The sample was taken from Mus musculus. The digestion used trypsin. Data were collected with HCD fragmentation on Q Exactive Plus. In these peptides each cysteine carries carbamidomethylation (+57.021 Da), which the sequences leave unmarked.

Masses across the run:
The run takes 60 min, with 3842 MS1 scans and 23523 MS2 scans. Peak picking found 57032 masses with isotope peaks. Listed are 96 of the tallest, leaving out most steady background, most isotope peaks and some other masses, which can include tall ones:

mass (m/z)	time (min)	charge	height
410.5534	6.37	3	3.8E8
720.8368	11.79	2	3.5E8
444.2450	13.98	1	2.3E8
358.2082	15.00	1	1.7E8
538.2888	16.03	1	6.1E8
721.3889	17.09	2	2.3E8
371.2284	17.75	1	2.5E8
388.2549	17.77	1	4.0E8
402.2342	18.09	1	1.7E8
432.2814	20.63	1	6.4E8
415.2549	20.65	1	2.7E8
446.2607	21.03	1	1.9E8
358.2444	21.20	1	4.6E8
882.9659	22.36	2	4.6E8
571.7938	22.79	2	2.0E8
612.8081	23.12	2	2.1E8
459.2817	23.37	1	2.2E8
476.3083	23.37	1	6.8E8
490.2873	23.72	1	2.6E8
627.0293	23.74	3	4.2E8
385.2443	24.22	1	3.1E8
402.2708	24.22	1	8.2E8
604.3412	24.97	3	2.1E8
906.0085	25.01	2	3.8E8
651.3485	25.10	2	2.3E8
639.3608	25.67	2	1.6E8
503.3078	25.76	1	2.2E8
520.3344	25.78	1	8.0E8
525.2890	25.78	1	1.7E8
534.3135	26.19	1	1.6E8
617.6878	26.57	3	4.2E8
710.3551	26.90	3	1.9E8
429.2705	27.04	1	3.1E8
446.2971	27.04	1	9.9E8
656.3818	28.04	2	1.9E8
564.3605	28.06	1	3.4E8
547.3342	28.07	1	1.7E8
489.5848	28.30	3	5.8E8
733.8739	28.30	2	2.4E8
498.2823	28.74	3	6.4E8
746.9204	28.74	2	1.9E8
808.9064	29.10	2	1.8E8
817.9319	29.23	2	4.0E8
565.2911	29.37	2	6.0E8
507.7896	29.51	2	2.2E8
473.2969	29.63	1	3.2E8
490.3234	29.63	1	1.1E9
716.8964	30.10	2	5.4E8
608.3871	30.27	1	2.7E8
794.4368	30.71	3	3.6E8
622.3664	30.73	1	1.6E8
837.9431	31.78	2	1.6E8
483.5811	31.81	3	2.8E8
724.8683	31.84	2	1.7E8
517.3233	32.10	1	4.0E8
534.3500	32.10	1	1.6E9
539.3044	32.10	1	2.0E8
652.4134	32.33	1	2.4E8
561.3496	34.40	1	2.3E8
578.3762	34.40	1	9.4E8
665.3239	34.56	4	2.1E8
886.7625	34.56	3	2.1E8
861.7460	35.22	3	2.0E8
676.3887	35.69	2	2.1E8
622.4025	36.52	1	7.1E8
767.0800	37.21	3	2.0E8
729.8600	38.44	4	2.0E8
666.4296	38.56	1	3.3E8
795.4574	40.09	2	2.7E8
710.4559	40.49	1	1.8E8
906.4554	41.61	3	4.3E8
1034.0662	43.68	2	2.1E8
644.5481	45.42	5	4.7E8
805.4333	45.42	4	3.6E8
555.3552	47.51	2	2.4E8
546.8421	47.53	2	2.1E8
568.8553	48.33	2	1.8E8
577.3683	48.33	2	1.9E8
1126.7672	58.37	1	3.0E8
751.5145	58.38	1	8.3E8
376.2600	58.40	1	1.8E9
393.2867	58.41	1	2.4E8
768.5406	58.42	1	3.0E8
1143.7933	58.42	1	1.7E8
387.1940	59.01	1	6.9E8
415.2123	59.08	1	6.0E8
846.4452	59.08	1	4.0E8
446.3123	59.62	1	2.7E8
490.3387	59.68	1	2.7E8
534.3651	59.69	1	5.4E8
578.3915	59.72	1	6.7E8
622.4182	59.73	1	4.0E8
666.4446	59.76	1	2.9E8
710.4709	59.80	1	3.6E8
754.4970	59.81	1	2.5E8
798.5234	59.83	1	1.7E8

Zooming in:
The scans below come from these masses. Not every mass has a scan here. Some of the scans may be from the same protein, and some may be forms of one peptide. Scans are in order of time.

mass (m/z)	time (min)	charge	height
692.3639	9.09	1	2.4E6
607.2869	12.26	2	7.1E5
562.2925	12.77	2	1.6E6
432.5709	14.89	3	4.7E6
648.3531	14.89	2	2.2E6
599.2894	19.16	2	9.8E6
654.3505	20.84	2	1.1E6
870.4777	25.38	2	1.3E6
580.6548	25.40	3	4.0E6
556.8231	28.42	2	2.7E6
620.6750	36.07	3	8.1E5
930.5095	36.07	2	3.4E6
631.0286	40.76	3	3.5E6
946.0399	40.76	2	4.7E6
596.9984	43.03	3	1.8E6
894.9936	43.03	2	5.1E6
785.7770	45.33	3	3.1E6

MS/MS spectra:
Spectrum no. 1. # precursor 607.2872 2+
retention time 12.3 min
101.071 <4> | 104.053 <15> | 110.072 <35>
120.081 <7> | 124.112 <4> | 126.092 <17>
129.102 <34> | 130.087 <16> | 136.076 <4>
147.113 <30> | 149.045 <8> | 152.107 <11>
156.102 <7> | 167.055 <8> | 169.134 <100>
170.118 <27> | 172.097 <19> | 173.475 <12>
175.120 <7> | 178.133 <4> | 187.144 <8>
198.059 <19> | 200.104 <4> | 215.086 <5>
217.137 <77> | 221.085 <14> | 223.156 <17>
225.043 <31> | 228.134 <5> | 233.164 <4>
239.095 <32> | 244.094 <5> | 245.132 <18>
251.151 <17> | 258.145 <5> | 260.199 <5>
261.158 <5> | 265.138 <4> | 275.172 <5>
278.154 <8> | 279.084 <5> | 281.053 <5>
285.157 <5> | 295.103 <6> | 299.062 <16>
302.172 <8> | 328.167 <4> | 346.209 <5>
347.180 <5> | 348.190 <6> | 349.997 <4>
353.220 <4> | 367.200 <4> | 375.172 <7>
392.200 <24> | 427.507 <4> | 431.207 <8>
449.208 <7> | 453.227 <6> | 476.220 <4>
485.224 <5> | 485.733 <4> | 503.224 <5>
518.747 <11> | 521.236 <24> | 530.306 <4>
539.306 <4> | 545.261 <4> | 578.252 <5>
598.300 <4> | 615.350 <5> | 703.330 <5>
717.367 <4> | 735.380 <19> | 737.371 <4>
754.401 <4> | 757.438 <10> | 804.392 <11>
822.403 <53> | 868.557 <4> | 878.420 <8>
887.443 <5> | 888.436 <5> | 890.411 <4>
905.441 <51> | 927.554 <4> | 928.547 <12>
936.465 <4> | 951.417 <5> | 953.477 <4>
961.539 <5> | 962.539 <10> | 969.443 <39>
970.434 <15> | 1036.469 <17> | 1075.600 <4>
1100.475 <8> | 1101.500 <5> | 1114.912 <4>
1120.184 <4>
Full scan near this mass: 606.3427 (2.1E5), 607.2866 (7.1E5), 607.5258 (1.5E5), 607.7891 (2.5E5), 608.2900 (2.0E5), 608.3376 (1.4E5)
Peptide call: LMM(ox)SK(hib)ENMK (probable)
Protein: Ubiquitin-conjugating enzyme E2 variant 1 (Ube2v1, Q9CZY3) (or a close relative)
Fragment annotation: a2 217.137, y6 822.403, y7-CH4SO 905.441, y7 969.443, y1-H2O 129.102, y1 147.113, y3 392.200, y4 521.236, y5 735.380, b2 245.132, y1-NH3 130.087, M immonium 104.053, y6-H2O 804.392, y2 278.154, y8 1100.475, int M(ox)SK(hib) 449.208, y3-NH3 375.172, y7-CH4SO²⁺ 453.227, y4-H2O 503.224, y7²⁺ 485.224, int M(ox)SK(hib)E 578.252, y7-H2O 951.417, b3-CH4SO 328.167, int SK(hib)EN 545.261, y7-H2O²⁺ 476.220, y5-H2O 717.367

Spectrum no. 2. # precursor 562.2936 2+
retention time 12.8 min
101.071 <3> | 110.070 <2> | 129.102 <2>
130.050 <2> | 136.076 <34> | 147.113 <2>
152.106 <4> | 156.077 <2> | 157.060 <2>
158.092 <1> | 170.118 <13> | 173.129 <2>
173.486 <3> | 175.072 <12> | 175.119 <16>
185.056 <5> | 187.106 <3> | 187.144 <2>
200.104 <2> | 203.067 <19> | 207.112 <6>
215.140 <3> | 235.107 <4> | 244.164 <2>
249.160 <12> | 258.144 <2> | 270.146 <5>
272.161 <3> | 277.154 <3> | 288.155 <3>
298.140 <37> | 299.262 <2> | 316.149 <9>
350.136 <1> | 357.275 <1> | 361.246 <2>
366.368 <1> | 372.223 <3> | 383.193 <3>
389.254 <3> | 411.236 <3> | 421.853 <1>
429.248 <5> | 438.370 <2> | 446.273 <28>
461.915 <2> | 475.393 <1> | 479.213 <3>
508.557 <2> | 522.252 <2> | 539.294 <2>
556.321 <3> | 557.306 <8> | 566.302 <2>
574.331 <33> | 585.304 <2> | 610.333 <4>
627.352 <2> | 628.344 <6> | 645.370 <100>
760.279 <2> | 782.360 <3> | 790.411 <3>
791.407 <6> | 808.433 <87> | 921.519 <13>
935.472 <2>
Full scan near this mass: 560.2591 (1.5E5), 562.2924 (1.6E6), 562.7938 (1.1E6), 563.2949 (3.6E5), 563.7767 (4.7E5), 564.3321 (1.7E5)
Peptide call: DSLYAQGK(hib)R (probable)
Protein: Large ribosomal subunit protein eL42 (Rpl36a, P83882)
Fragment annotation: y5 645.370, y6 808.433, b3-H2O 298.140, Y immonium 136.076, y4 574.331, y3 446.273, b2 203.067, y1 175.119, y7 921.519, a2 175.072, int LY-CO 249.160, b3 316.149, y4-NH3 557.306, y6-NH3 791.407, int YA-CO 207.112, y5-NH3 628.344, b2-H2O 185.056, y3-NH3 429.248, int YA 235.107, int LY 277.154, int GK(hib) 272.161, b4 479.213, y2-NH3 372.223, y4-H2O 556.321, y2 389.254, Q immonium 101.071, a3 288.155, int AQ 200.104, int GK(hib)-CO 244.164, y1-NH3 158.092

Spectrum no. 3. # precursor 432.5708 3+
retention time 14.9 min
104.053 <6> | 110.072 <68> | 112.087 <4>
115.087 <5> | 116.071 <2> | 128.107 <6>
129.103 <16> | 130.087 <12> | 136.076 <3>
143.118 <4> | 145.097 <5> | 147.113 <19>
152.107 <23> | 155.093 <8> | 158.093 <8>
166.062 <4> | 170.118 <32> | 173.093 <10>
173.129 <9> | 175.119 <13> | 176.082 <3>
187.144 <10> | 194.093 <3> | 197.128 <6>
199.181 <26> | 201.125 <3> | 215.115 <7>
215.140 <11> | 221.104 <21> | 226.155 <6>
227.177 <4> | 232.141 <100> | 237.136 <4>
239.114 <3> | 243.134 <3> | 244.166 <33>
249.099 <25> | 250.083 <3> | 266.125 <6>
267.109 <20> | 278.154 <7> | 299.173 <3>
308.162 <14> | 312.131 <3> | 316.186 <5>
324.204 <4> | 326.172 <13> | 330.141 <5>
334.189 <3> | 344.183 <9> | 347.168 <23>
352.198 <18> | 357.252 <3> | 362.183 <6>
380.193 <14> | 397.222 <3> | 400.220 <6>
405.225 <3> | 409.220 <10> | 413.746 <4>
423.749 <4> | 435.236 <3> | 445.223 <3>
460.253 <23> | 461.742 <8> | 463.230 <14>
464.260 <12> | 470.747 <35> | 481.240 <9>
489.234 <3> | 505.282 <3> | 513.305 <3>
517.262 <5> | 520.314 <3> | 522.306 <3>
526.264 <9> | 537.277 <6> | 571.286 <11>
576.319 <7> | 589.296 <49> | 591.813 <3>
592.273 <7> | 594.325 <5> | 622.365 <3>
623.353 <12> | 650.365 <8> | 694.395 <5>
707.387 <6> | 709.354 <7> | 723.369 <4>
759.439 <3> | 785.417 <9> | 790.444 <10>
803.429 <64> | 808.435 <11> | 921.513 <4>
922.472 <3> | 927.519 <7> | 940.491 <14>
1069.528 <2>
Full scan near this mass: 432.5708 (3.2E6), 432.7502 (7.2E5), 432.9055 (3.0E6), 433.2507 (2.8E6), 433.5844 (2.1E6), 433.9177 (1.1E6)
Peptide call: LLEHK(hib)EIDGR (probable)
Protein: 26S proteasome regulatory subunit 10B (Psmc6, P62334)
Fragment annotation: y2 232.141, H immonium 110.072, y6 803.429, y5 589.296, y7²⁺ 470.747, a2 199.181, int EH-H2O 249.099, y3 347.168, y4 460.253, int EH 267.109, int HK(hib) 352.198, int LEH 380.193, y7 940.491, int EHK(hib)-H2O 463.230, y1 175.119, int K(hib)E-H2O 326.172, int LE-CO 215.140, y5-H2O 571.286, y6-H2O 785.417, y8-H2O²⁺ 526.264, int EHK(hib) 481.240, int K(hib)E 344.183, y1-NH3 158.093, y7-H2O²⁺ 461.742, y2-NH3 215.115, int LEH-H2O 362.183, int LEHK(hib) 594.325, y3-NH3 330.141, int K(hib)E-CO 316.186, int HK(hib)-CO 324.204, R-NH3 immonium 112.087, b2 227.177, int EH-CO 239.114, y9²⁺ 591.813, int LE 243.134, y7-H2O 922.472, y8 1069.528

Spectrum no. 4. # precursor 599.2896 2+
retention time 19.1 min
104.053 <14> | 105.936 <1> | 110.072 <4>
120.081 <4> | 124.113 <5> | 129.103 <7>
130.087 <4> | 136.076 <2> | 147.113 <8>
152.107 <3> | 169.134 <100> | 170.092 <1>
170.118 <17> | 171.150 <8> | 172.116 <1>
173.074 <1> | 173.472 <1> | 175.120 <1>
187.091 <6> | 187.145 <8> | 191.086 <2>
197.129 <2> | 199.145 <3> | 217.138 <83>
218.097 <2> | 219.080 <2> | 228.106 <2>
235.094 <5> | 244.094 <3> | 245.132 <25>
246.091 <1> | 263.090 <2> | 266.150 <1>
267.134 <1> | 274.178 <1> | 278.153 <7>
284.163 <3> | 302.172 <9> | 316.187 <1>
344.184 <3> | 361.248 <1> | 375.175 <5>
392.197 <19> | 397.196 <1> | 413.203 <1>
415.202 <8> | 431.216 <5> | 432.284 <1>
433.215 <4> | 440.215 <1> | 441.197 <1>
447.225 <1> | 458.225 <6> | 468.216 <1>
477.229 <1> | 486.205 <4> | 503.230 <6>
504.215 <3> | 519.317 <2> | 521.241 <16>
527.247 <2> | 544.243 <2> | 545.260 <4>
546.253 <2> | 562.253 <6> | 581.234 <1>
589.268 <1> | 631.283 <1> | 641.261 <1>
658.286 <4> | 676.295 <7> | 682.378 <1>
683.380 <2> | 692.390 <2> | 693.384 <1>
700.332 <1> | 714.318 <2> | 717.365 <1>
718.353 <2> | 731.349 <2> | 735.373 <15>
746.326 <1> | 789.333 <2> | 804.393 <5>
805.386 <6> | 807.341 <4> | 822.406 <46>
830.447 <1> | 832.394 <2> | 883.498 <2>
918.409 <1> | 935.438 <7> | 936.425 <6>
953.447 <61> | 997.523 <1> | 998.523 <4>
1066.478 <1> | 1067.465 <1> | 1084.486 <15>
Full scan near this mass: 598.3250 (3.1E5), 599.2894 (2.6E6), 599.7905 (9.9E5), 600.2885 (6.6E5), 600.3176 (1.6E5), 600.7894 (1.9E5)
Relative to scan 1, this peptide measures about 16.00 Da lighter. The peaks in common include scan 1's b2, y1, y2, y3, y4, y5 and y6. Shifted by that mass, divided by the ion's charge: scan 1's y7 to 953.447, y7²⁺ to 477.229, y8 to 1084.486.
Peptide call: LMMSK(hib)ENMK (probable)
Protein: Ubiquitin-conjugating enzyme E2 variant 1 (Ube2v1, Q9CZY3) (or a close relative)
Fragment annotation: a2 217.138, y7 953.447, y6 822.406, b2 245.132, y3 392.197, y4 521.241, y5 735.373, y8 1084.486, M immonium 104.053, int SK(hib) 302.172, y1 147.113, int MSK(hib)-H2O 415.202, y7-H2O 935.438, y1-H2O 129.103, y2 278.153, y4-H2O 503.230, y7-NH3 936.425, int K(hib)EN 458.225, int MSK(hib)E 562.253, y6-NH3 805.386, int SK(hib)E 431.216, int MM-CO 235.094, y6-H2O 804.393, int SK(hib)EN 545.260, int MSK(hib) 433.215, y1-NH3 130.087, int EN 244.094, int K(hib)E 344.184, y4-NH3 504.215, int SK(hib)-H2O 284.163, int MS 219.080, int MS-CO 191.086, y5-NH3 718.353, int MM 263.090, int NM-CO 218.097, int K(hib)EN-H2O 440.215, int SK(hib)-CO 274.178, y8-H2O 1066.478, int K(hib)E-CO 316.187, y5-H2O 717.365, y7-H2O²⁺ 468.216, int K(hib)ENM 589.268, y8-NH3 1067.465, int NM 246.091, int SK(hib)E-H2O 413.203, y7²⁺ 477.229

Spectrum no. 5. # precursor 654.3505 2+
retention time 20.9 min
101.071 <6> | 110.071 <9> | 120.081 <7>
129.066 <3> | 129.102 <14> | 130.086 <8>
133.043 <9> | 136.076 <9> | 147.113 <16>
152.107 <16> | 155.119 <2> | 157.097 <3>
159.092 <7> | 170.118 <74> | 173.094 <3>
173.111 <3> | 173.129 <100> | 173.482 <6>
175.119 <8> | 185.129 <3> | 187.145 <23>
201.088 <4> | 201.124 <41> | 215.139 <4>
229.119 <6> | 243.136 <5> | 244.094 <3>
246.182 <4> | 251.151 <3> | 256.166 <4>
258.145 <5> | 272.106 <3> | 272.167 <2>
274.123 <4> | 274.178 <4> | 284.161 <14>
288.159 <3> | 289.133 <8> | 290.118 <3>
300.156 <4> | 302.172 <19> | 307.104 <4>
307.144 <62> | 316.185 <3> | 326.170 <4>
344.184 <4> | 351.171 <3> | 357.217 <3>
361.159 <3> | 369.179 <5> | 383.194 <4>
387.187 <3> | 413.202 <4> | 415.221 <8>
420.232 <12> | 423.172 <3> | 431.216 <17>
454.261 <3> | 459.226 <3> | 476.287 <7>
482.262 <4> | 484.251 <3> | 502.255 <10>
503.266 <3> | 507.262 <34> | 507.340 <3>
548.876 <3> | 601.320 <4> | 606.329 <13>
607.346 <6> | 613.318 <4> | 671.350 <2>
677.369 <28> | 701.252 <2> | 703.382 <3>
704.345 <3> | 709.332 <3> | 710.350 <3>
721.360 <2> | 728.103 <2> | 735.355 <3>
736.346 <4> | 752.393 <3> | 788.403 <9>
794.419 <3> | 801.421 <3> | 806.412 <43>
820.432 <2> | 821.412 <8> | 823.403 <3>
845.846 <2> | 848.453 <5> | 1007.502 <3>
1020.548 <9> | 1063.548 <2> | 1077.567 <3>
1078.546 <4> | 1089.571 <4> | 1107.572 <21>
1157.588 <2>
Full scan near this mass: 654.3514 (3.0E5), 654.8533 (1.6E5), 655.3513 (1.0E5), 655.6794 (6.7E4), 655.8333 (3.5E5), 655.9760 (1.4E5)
Peptide call: SLSK(hib)EAVSICK (probable)
Protein: Protein kinase C alpha type (Prkca, P20444)
Fragment annotation: a2 173.129, y2 307.144, y7 806.412, b2 201.124, y4 507.262, y6 677.369, y9 1107.572, int SK(hib) 302.172, int SK(hib)E 431.216, y1 147.113, int SK(hib)-H2O 284.161, y1-H2O 129.102, y5 606.329, y3 420.232, y8-NH3²⁺ 502.255, y7-H2O 788.403, y8 1020.548, C(cam) immonium 133.043, int K(hib)EA 415.221, y2-H2O 289.133, y1-NH3 130.086, int AVS 258.145, int SK(hib)-CO 274.178, int EAV 300.156, int K(hib)E 344.184, b5-H2O 613.318, int K(hib)E-H2O 326.170, int IC 274.123, int SK(hib)E-H2O 413.202, y9-H2O 1089.571, int EA 201.088, y2-NH3 290.118, int EAVS 387.187, b3 288.159, int EA-CO 173.094

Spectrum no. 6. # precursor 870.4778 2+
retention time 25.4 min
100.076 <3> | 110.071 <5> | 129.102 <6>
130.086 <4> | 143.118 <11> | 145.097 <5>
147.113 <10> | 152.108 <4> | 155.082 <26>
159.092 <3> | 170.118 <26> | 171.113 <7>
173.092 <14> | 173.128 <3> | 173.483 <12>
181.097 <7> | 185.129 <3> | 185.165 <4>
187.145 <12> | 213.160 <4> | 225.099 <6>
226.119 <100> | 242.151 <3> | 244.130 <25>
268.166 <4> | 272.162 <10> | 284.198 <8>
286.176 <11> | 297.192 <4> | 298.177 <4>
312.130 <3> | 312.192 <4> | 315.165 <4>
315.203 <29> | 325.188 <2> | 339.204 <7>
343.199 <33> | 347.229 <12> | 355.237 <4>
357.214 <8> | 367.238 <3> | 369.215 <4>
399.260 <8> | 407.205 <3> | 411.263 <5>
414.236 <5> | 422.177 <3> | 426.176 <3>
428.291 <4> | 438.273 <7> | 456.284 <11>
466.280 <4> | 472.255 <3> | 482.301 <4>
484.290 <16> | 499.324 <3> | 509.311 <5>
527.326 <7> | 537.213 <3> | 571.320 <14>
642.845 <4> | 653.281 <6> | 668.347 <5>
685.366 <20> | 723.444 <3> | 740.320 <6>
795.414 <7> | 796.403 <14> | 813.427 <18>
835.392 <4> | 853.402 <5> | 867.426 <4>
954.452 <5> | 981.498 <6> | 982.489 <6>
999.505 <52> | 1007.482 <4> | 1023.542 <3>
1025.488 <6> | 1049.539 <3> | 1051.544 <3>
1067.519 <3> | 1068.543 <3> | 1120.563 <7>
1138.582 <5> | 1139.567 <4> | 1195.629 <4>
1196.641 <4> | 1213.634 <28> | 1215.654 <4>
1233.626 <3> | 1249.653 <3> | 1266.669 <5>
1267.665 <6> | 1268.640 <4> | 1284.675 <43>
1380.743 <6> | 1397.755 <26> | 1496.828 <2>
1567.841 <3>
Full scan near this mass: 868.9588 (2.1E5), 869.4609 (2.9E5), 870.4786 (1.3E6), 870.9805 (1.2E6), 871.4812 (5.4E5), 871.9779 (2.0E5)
Peptide call: ATAVLAK(hib)WQNSHSIK (probable)
Protein: Ubiquitin-conjugating enzyme E2 variant 1 (Ube2v1, Q9CZY3)
Fragment annotation: b3-H2O 226.119, y8 999.505, y10 1284.675, b4 343.199, a4 315.203, y9 1213.634, b2-H2O 155.082, y11 1397.755, b3 244.130, y6 685.366, y7 813.427, y4 484.290, y7-NH3 796.403, y5 571.320, b2 173.092, y3 347.229, int AV-CO 143.118, int AK(hib) 286.176, b5 456.284, int TAV 272.162, y1 147.113, int LAK(hib) 399.260, int AVL 284.198, b5-H2O 438.273, b6 527.326, int AV 171.113, y7-H2O 795.414, int SH 225.099, y10-NH3 1267.665, y11-NH3 1380.743, y8-NH3 982.489, y8-H2O 981.498, y1-H2O 129.102, a2 145.097, b6-H2O 509.311, H immonium 110.071, y6-NH3 668.347, y10-H2O 1266.669, int VL-CO 185.165, int AVLA 355.237, a5 428.291, int VL 213.160, y9-H2O M+1 1196.641, y4-H2O 466.280, y9-H2O 1195.629, y1-NH3 130.086, y10²⁺ 642.845, int NSHS 426.176, a6 499.324, W immonium 159.092, int SHS 312.130, int AK(hib)W 472.255, b7-H2O 723.444, int LA 185.129, y13 1567.841, y12 1496.828, b4-H2O 325.188

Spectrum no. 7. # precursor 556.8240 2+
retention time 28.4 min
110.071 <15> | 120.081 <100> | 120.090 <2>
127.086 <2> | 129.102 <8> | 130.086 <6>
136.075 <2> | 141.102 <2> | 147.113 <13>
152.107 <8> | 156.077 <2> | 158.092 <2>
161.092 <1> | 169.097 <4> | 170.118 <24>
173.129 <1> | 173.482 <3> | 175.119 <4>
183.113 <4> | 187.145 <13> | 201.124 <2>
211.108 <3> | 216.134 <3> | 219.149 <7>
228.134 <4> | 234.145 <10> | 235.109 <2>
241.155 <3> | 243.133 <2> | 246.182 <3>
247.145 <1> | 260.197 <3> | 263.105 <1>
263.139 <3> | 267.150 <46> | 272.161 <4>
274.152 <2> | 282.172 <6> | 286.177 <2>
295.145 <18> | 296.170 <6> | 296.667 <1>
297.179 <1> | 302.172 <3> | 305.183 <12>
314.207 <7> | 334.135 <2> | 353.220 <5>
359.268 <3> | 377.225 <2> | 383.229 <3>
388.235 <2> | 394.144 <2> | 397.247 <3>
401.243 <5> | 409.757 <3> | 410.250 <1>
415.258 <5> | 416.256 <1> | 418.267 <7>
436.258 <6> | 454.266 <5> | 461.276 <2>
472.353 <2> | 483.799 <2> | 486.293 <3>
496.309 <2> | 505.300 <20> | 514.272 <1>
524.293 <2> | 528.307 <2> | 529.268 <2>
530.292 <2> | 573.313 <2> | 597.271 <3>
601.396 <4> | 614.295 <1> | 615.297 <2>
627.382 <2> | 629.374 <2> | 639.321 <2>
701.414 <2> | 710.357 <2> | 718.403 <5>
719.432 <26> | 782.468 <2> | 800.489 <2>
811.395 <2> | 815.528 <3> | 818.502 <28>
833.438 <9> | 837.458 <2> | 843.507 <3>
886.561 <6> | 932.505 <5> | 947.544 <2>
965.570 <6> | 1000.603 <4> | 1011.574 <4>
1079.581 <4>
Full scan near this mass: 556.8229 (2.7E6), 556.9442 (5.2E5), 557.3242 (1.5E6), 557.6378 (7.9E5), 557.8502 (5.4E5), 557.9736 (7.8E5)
Peptide call: FFVK(hib)SLASK (probable)
Protein: Phosphofurin acidic cluster sorting protein 1 (Pacs1, Q8K212)
Fragment annotation: F immonium 120.081, a2 267.150, y7 818.502, y6 719.432, y5 505.300, b2 295.145, y1 147.113, y3 305.183, y2 234.145, y1-H2O 129.102, y4 418.267, int FV-CO 219.149, int VK(hib) 314.207, y8 965.570, y1-NH3 130.086, y4-NH3 401.243, int K(hib)SL 415.258, int SLA 272.161, int K(hib)S 302.172, int K(hib)SL-H2O 397.247, y2-H2O 216.134, int K(hib)SLA 486.293, y7²⁺ 409.757, y7-H2O 800.489, int FVK(hib) 461.276, y4-NH3²⁺ 201.124, int FV 247.145

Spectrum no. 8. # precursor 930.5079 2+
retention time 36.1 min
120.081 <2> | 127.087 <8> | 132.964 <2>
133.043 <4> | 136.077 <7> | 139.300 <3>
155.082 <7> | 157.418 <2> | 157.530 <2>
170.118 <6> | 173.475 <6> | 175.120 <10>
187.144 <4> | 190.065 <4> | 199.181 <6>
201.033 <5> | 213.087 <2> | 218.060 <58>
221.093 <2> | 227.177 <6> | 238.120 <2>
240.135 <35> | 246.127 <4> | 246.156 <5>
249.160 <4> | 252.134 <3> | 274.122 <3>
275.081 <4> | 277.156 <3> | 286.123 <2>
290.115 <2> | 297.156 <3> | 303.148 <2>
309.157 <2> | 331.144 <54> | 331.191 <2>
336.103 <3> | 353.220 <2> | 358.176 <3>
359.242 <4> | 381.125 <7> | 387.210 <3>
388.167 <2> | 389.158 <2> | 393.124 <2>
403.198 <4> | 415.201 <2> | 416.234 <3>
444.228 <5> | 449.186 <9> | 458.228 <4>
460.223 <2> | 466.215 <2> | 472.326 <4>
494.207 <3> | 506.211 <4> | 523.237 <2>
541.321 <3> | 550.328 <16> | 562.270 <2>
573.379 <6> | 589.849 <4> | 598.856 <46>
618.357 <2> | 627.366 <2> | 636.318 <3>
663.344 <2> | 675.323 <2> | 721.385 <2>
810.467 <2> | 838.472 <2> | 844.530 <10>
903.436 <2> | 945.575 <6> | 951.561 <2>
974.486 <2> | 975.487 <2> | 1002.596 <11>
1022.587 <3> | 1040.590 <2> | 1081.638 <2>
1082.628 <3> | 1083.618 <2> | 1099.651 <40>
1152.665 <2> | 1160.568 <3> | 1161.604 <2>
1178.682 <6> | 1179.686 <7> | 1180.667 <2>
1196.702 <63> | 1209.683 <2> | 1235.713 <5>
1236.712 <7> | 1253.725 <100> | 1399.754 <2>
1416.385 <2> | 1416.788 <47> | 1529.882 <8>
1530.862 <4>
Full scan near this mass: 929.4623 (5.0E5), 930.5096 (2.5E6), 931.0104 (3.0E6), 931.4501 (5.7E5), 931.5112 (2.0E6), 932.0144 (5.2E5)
Peptide call: GCLLYGPPGTGK(hib)TLLAR (probable)
Protein: 26S proteasome regulatory subunit 10B (Psmc6, P62334)
Fragment annotation: y12 1253.725, y11 1196.702, b2 218.060, b3 331.144, y13 1416.788, y11²⁺ 598.856, y10 1099.651, y10²⁺ 550.328, y9 1002.596, y1 175.120, y7 844.530, int GP-CO 127.087, y14 1529.882, y11-NH3 1179.686, Y immonium 136.077, y12-H2O M+1 1236.712, int GP 155.082, y5 573.379, int LL 227.177, y11-H2O 1178.682, y8 945.575, int LL-CO 199.181, y12-H2O 1235.713, y2 246.156, b4 444.228, a2 190.065, int CL-CO 246.127, y3 359.242, y4 472.326, C(cam) immonium 133.043, y11-H2O²⁺ 589.849, int LY-CO 249.160, y10-NH3 1082.628, a4 416.234, y10-H2O²⁺ 541.321, int LY 277.156, int CLL 387.210, int CL 274.122, int GPP 252.134, y13-NH3 1399.754, a3 303.148, y12²⁺ 627.366, y10-H2O 1081.638, int YGPP 415.201, y12-H2O²⁺ 618.357, int YG 221.093, int GPPG 309.157

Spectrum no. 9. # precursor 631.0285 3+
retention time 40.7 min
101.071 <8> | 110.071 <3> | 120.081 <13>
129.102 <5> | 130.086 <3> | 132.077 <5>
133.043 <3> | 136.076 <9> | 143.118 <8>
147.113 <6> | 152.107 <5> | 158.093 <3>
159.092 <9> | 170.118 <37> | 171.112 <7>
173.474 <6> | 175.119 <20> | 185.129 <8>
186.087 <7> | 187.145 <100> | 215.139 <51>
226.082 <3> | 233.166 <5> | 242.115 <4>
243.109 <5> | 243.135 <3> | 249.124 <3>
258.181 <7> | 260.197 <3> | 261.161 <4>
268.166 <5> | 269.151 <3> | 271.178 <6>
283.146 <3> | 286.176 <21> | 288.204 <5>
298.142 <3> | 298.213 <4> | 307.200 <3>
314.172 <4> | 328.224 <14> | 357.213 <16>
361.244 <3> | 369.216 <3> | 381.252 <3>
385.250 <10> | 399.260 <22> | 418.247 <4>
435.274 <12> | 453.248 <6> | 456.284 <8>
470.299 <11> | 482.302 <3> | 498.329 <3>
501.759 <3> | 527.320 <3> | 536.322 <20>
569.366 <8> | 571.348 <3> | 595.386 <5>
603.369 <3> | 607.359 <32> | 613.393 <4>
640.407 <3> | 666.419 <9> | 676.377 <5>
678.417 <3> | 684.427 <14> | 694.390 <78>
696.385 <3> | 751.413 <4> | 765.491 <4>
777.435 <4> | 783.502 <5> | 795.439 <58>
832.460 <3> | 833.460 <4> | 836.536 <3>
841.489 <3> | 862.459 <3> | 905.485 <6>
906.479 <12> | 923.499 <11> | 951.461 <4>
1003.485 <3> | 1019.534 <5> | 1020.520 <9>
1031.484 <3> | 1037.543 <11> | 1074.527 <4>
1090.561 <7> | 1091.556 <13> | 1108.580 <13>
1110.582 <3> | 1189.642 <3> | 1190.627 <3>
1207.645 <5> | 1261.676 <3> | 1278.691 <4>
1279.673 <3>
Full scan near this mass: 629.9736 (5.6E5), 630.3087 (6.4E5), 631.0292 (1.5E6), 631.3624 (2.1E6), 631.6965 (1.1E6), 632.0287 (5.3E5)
Peptide call: TLLAK(hib)AVANQTSATFLR (probable)
Protein: 26S proteasome regulatory subunit 4 (Psmc1, P62192)
Fragment annotation: a2 187.145, y6 694.390, y7 795.439, b2 215.139, y5 607.359, b4 399.260, int AK(hib) 286.176, y4 536.322, y1 175.119, int AK(hib)A 357.213, b3 328.224, b6 684.427, y10 1108.580, y10-NH3 1091.556, F immonium 120.081, y8-NH3 906.479, y3 435.274, y8 923.499, y9 1037.543, int LAK(hib)A 470.299, b6-H2O 666.419, y9-NH3 1020.520, int LA 185.129, int AV-CO 143.118, Q immonium 101.071, int AK(hib)AV 456.284, int AK(hib)-CO 258.181, int AN 186.087, y10-H2O 1090.561, int AV 171.112, y8-H2O 905.485, y2-NH3 271.178, y8-H2O²⁺ 453.248, y2 288.204, int NQ 243.109, b5-H2O 595.386, b7 783.502, y11 1207.645, y6-H2O 676.377, y9-H2O 1019.534, int FL-CO 233.166, y12 1278.691, b5 613.393, y3-NH3 418.247, y7-H2O 777.435, int FL 261.161, int LLA 298.213, b7-H2O 765.491, int TF 249.124, y1-NH3 158.093, y11-H2O 1189.642, y11-NH3 1190.627, b5²⁺ 307.200, b4-H2O 381.252

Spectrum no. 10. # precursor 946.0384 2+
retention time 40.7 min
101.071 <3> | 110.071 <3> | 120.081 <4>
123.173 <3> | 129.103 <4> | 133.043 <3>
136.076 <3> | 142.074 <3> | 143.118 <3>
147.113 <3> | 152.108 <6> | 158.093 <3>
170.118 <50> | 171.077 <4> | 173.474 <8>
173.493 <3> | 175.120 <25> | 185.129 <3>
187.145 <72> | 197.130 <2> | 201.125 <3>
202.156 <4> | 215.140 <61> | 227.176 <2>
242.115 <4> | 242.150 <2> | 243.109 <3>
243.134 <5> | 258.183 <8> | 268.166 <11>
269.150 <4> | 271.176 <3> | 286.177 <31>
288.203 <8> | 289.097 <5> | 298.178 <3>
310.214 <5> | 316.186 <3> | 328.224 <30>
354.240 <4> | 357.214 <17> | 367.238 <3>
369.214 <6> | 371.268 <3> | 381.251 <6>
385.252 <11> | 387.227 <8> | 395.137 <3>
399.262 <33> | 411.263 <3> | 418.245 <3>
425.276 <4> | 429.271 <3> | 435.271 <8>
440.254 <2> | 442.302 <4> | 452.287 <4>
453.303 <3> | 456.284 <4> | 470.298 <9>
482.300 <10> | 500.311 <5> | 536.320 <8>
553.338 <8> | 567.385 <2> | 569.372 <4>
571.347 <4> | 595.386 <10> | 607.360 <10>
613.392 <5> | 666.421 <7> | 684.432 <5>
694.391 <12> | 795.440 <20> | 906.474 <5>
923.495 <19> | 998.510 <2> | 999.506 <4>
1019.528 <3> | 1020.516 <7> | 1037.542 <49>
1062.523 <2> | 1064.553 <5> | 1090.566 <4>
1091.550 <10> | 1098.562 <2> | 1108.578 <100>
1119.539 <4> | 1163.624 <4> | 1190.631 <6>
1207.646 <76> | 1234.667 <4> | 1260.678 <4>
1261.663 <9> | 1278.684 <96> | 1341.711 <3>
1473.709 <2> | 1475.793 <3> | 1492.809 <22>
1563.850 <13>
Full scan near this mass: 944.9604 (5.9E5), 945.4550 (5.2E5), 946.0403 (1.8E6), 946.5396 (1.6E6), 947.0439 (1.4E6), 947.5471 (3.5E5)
The same neutral mass as scan 9, in a different charge state and at about the same time. The peaks in common include scan 9's y5, y6, y7, y8, y9, y10, y11 and y12.
Peptide call: TLLAK(hib)AVANQTSATFLR (probable)
Protein: 26S proteasome regulatory subunit 4 (Psmc1, P62192)
Fragment annotation: y10 1108.578, y12 1278.684, y11 1207.646, a2 187.145, b2 215.140, y9 1037.542, b4 399.262, int AK(hib) 286.177, b3 328.224, y1 175.120, y13 1492.809, y7 795.440, y8 923.495, int AK(hib)A 357.214, y14 1563.850, y6 694.391, y5 607.360, b5-H2O 595.386, y10-NH3 1091.550, y12-NH3 1261.663, int LAK(hib)A 470.298, y3 435.271, int AK(hib)-CO 258.183, y4 536.320, y2 288.203, y9-NH3 1020.516, b6-H2O 666.421, b4-H2O 381.251, y11-NH3 1190.631, y8-NH3 906.474, b6 684.432, b5 613.392, b3-H2O 310.214, int AK(hib)AV 456.284, y12-H2O 1260.678, F immonium 120.081, y10-H2O 1090.566, y3-NH3 418.245, y2-NH3 271.176, Q immonium 101.071, int NQ 243.109, y1-NH3 158.093, y9-H2O 1019.528, int LA 185.129, a4 371.268, y13-NH3 1475.793, b2-H2O 197.130, int LL 227.176, int AVA 242.150

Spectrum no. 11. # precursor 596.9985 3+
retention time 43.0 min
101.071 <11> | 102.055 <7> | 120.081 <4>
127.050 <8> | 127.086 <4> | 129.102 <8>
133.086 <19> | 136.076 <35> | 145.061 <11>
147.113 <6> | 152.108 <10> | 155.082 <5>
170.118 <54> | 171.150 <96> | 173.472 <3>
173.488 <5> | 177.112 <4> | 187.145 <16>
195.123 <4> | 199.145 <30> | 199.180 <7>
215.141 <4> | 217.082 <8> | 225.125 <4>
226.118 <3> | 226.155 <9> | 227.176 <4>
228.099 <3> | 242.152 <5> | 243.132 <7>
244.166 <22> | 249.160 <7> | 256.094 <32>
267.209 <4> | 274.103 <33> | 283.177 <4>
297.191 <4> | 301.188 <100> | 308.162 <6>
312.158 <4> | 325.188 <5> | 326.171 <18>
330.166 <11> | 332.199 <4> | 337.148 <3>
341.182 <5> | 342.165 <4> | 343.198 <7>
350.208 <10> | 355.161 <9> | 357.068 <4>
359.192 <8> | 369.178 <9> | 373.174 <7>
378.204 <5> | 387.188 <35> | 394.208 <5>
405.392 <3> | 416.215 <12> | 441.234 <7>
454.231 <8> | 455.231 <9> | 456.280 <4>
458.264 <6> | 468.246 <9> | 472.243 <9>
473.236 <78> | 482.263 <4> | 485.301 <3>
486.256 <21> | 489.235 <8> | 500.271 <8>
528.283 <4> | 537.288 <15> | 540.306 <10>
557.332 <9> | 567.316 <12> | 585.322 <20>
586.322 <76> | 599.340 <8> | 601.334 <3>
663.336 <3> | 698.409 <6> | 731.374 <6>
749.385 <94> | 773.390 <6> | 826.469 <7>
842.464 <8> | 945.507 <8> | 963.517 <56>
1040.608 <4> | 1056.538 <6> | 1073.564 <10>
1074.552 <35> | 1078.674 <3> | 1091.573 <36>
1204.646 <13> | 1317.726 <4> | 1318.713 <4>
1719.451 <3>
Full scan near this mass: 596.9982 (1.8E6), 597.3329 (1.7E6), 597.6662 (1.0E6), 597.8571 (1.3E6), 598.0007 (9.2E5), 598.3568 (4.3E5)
Peptide call: VVGSELIQK(hib)YLGDGPK (probable)
Protein: 26S proteasome regulatory subunit 4 (Psmc1, P62192)
Fragment annotation: y3 301.188, a2 171.150, y7 749.385, y5 473.236, y6 586.322, y8 963.517, y9 1091.573, int GSEL 387.188, Y immonium 136.076, y9-NH3 1074.552, int GSE 274.103, int GSE-H2O 256.094, b2 199.145, y2 244.166, b6 585.322, y9-H2O²⁺ 537.288, y4 416.215, b6-H2O 567.316, Q immonium 101.071, int SEL 330.166, int GS 145.061, y9-H2O 1073.564, int K(hib)Y-CO 350.208, y5-H2O 455.231, y2-H2O 226.155, b5 472.243, a6 557.332, b5-H2O 454.231, y8-H2O 945.507, int SE 217.082, int GS-H2O 127.050, y1-H2O 129.102, b8 826.469, int EL 243.132, b4 343.198, int VGSE 373.174, int LI-CO 199.180, E immonium 102.055, y7-H2O 731.374, b7 698.409, y1 147.113, int IQ 242.152, int GP 155.082, b4-H2O 325.188, int K(hib)Y 378.204, int GP-CO 127.086, int IQK(hib) 456.280, int LI 227.176, int EL-CO 215.141, y8²⁺ 482.263, int SEL-H2O 312.158, b9 1040.608, int EL-H2O 225.125, y3-H2O 283.177

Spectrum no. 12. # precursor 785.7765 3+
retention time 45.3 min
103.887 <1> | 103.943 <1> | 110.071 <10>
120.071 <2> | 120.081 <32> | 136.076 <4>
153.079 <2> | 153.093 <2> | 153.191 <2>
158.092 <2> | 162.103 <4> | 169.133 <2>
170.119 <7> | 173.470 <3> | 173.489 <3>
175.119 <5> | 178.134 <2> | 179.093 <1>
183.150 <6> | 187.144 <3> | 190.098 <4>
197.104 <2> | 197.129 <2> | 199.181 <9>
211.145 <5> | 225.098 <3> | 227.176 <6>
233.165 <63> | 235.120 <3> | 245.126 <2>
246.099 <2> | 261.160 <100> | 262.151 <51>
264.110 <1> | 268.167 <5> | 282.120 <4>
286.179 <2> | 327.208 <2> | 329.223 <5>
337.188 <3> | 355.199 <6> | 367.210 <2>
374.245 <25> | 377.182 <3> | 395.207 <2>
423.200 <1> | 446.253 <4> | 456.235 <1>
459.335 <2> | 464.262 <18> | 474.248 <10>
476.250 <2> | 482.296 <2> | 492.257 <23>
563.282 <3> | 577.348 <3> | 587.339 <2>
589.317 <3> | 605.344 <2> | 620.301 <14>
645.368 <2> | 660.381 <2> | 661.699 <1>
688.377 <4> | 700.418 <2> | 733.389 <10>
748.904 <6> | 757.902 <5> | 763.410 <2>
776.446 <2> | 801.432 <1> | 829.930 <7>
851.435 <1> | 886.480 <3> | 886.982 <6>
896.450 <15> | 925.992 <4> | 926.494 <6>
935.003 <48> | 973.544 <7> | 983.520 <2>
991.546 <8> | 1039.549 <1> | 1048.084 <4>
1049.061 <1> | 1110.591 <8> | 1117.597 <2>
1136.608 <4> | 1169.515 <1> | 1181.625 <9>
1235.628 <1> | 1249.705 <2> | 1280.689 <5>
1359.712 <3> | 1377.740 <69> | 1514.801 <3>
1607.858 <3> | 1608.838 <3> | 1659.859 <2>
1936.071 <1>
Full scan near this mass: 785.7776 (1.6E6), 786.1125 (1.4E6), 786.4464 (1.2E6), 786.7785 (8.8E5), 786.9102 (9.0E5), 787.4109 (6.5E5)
Peptide call: FLIIPLGSHPVAK(hib)YLGSVDSR (probable)
Protein: Phosphofurin acidic cluster sorting protein 1 (Pacs1, Q8K212)
Fragment annotation: b2 261.160, y12 1377.740, a2 233.165, y2 262.151, y17²⁺ 935.003, F immonium 120.081, b3 374.245, int PLGSH 492.257, y8 896.450, y6 620.301, H immonium 110.071, y7 733.389, int LI-CO 199.181, y10 1181.625, y9 1110.591, y18²⁺ 991.546, y15²⁺ 829.930, y13-H2O²⁺ 748.904, y17-NH3²⁺ 926.494, int IP-CO 183.150, int LI 227.176, int PLGS 355.199, y16²⁺ M+1 886.982, y13²⁺ 757.902, y1 175.119, int PLG 268.167, y11 1280.689, int IP 211.145, y17-H2O²⁺ 925.992, int GSH 282.120, Y immonium 136.076, y19²⁺ 1048.084, y16²⁺ 886.480, y3 377.182, y13 1514.801, int HP 235.120, y5 563.282, y12-H2O 1359.712, int SH 225.098, y2-NH3 245.126, y1-NH3 158.092, int PVAK(hib) 482.296, int PV-CO 169.133, int LGSH 395.207, int AK(hib) 286.179, y4 476.250, int SH-CO 197.104, int PV 197.129, int GSH-H2O 264.110, y14²⁺ 801.432

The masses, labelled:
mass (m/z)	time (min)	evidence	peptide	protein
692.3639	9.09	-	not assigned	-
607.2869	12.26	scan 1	LMM(ox)SK(hib)ENMK	Ube2v1 (or a close relative)
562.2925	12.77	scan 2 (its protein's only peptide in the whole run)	DSLYAQGK(hib)R	Rpl36a (rests on one peptide)
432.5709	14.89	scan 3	LLEHK(hib)EIDGR	Psmc6
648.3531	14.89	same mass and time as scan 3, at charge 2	LLEHK(hib)EIDGR	Psmc6
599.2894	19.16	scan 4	LMMSK(hib)ENMK	Ube2v1 (or a close relative)
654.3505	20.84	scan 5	SLSK(hib)EAVSICK	Prkca
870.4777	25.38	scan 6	ATAVLAK(hib)WQNSHSIK	Ube2v1
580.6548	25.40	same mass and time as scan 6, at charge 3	ATAVLAK(hib)WQNSHSIK	Ube2v1
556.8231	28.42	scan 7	FFVK(hib)SLASK	Pacs1
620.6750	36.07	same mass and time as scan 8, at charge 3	GCLLYGPPGTGK(hib)TLLAR	Psmc6
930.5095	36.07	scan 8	GCLLYGPPGTGK(hib)TLLAR	Psmc6
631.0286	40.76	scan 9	TLLAK(hib)AVANQTSATFLR	Psmc1
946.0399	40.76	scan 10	TLLAK(hib)AVANQTSATFLR	Psmc1
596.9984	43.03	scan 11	VVGSELIQK(hib)YLGDGPK	Psmc1
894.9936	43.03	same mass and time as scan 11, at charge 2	VVGSELIQK(hib)YLGDGPK	Psmc1
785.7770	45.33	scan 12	FLIIPLGSHPVAK(hib)YLGSVDSR	Pacs1

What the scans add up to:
- Scans 1, 4 and 6: 2 peptides of Ubiquitin-conjugating enzyme E2 variant 1 (Ube2v1, Q9CZY3). These scans cover residues 104-118 and 127-135 of its 147 residues. 1 of the peptides could also come from a close relative.
- Scans 3 and 8: 2 peptides of 26S proteasome regulatory subunit 10B (Psmc6, P62334). These scans cover residues 16-25 and 169-185 of its 389 residues.
- Scans 7 and 12: 2 peptides of Phosphofurin acidic cluster sorting protein 1 (Pacs1, Q8K212). These scans cover residues 639-647 and 657-677 of its 961 residues.
- Scans 9, 10 and 11: 2 peptides of 26S proteasome regulatory subunit 4 (Psmc1, P62192). These scans cover residues 233-265 of its 440 residues.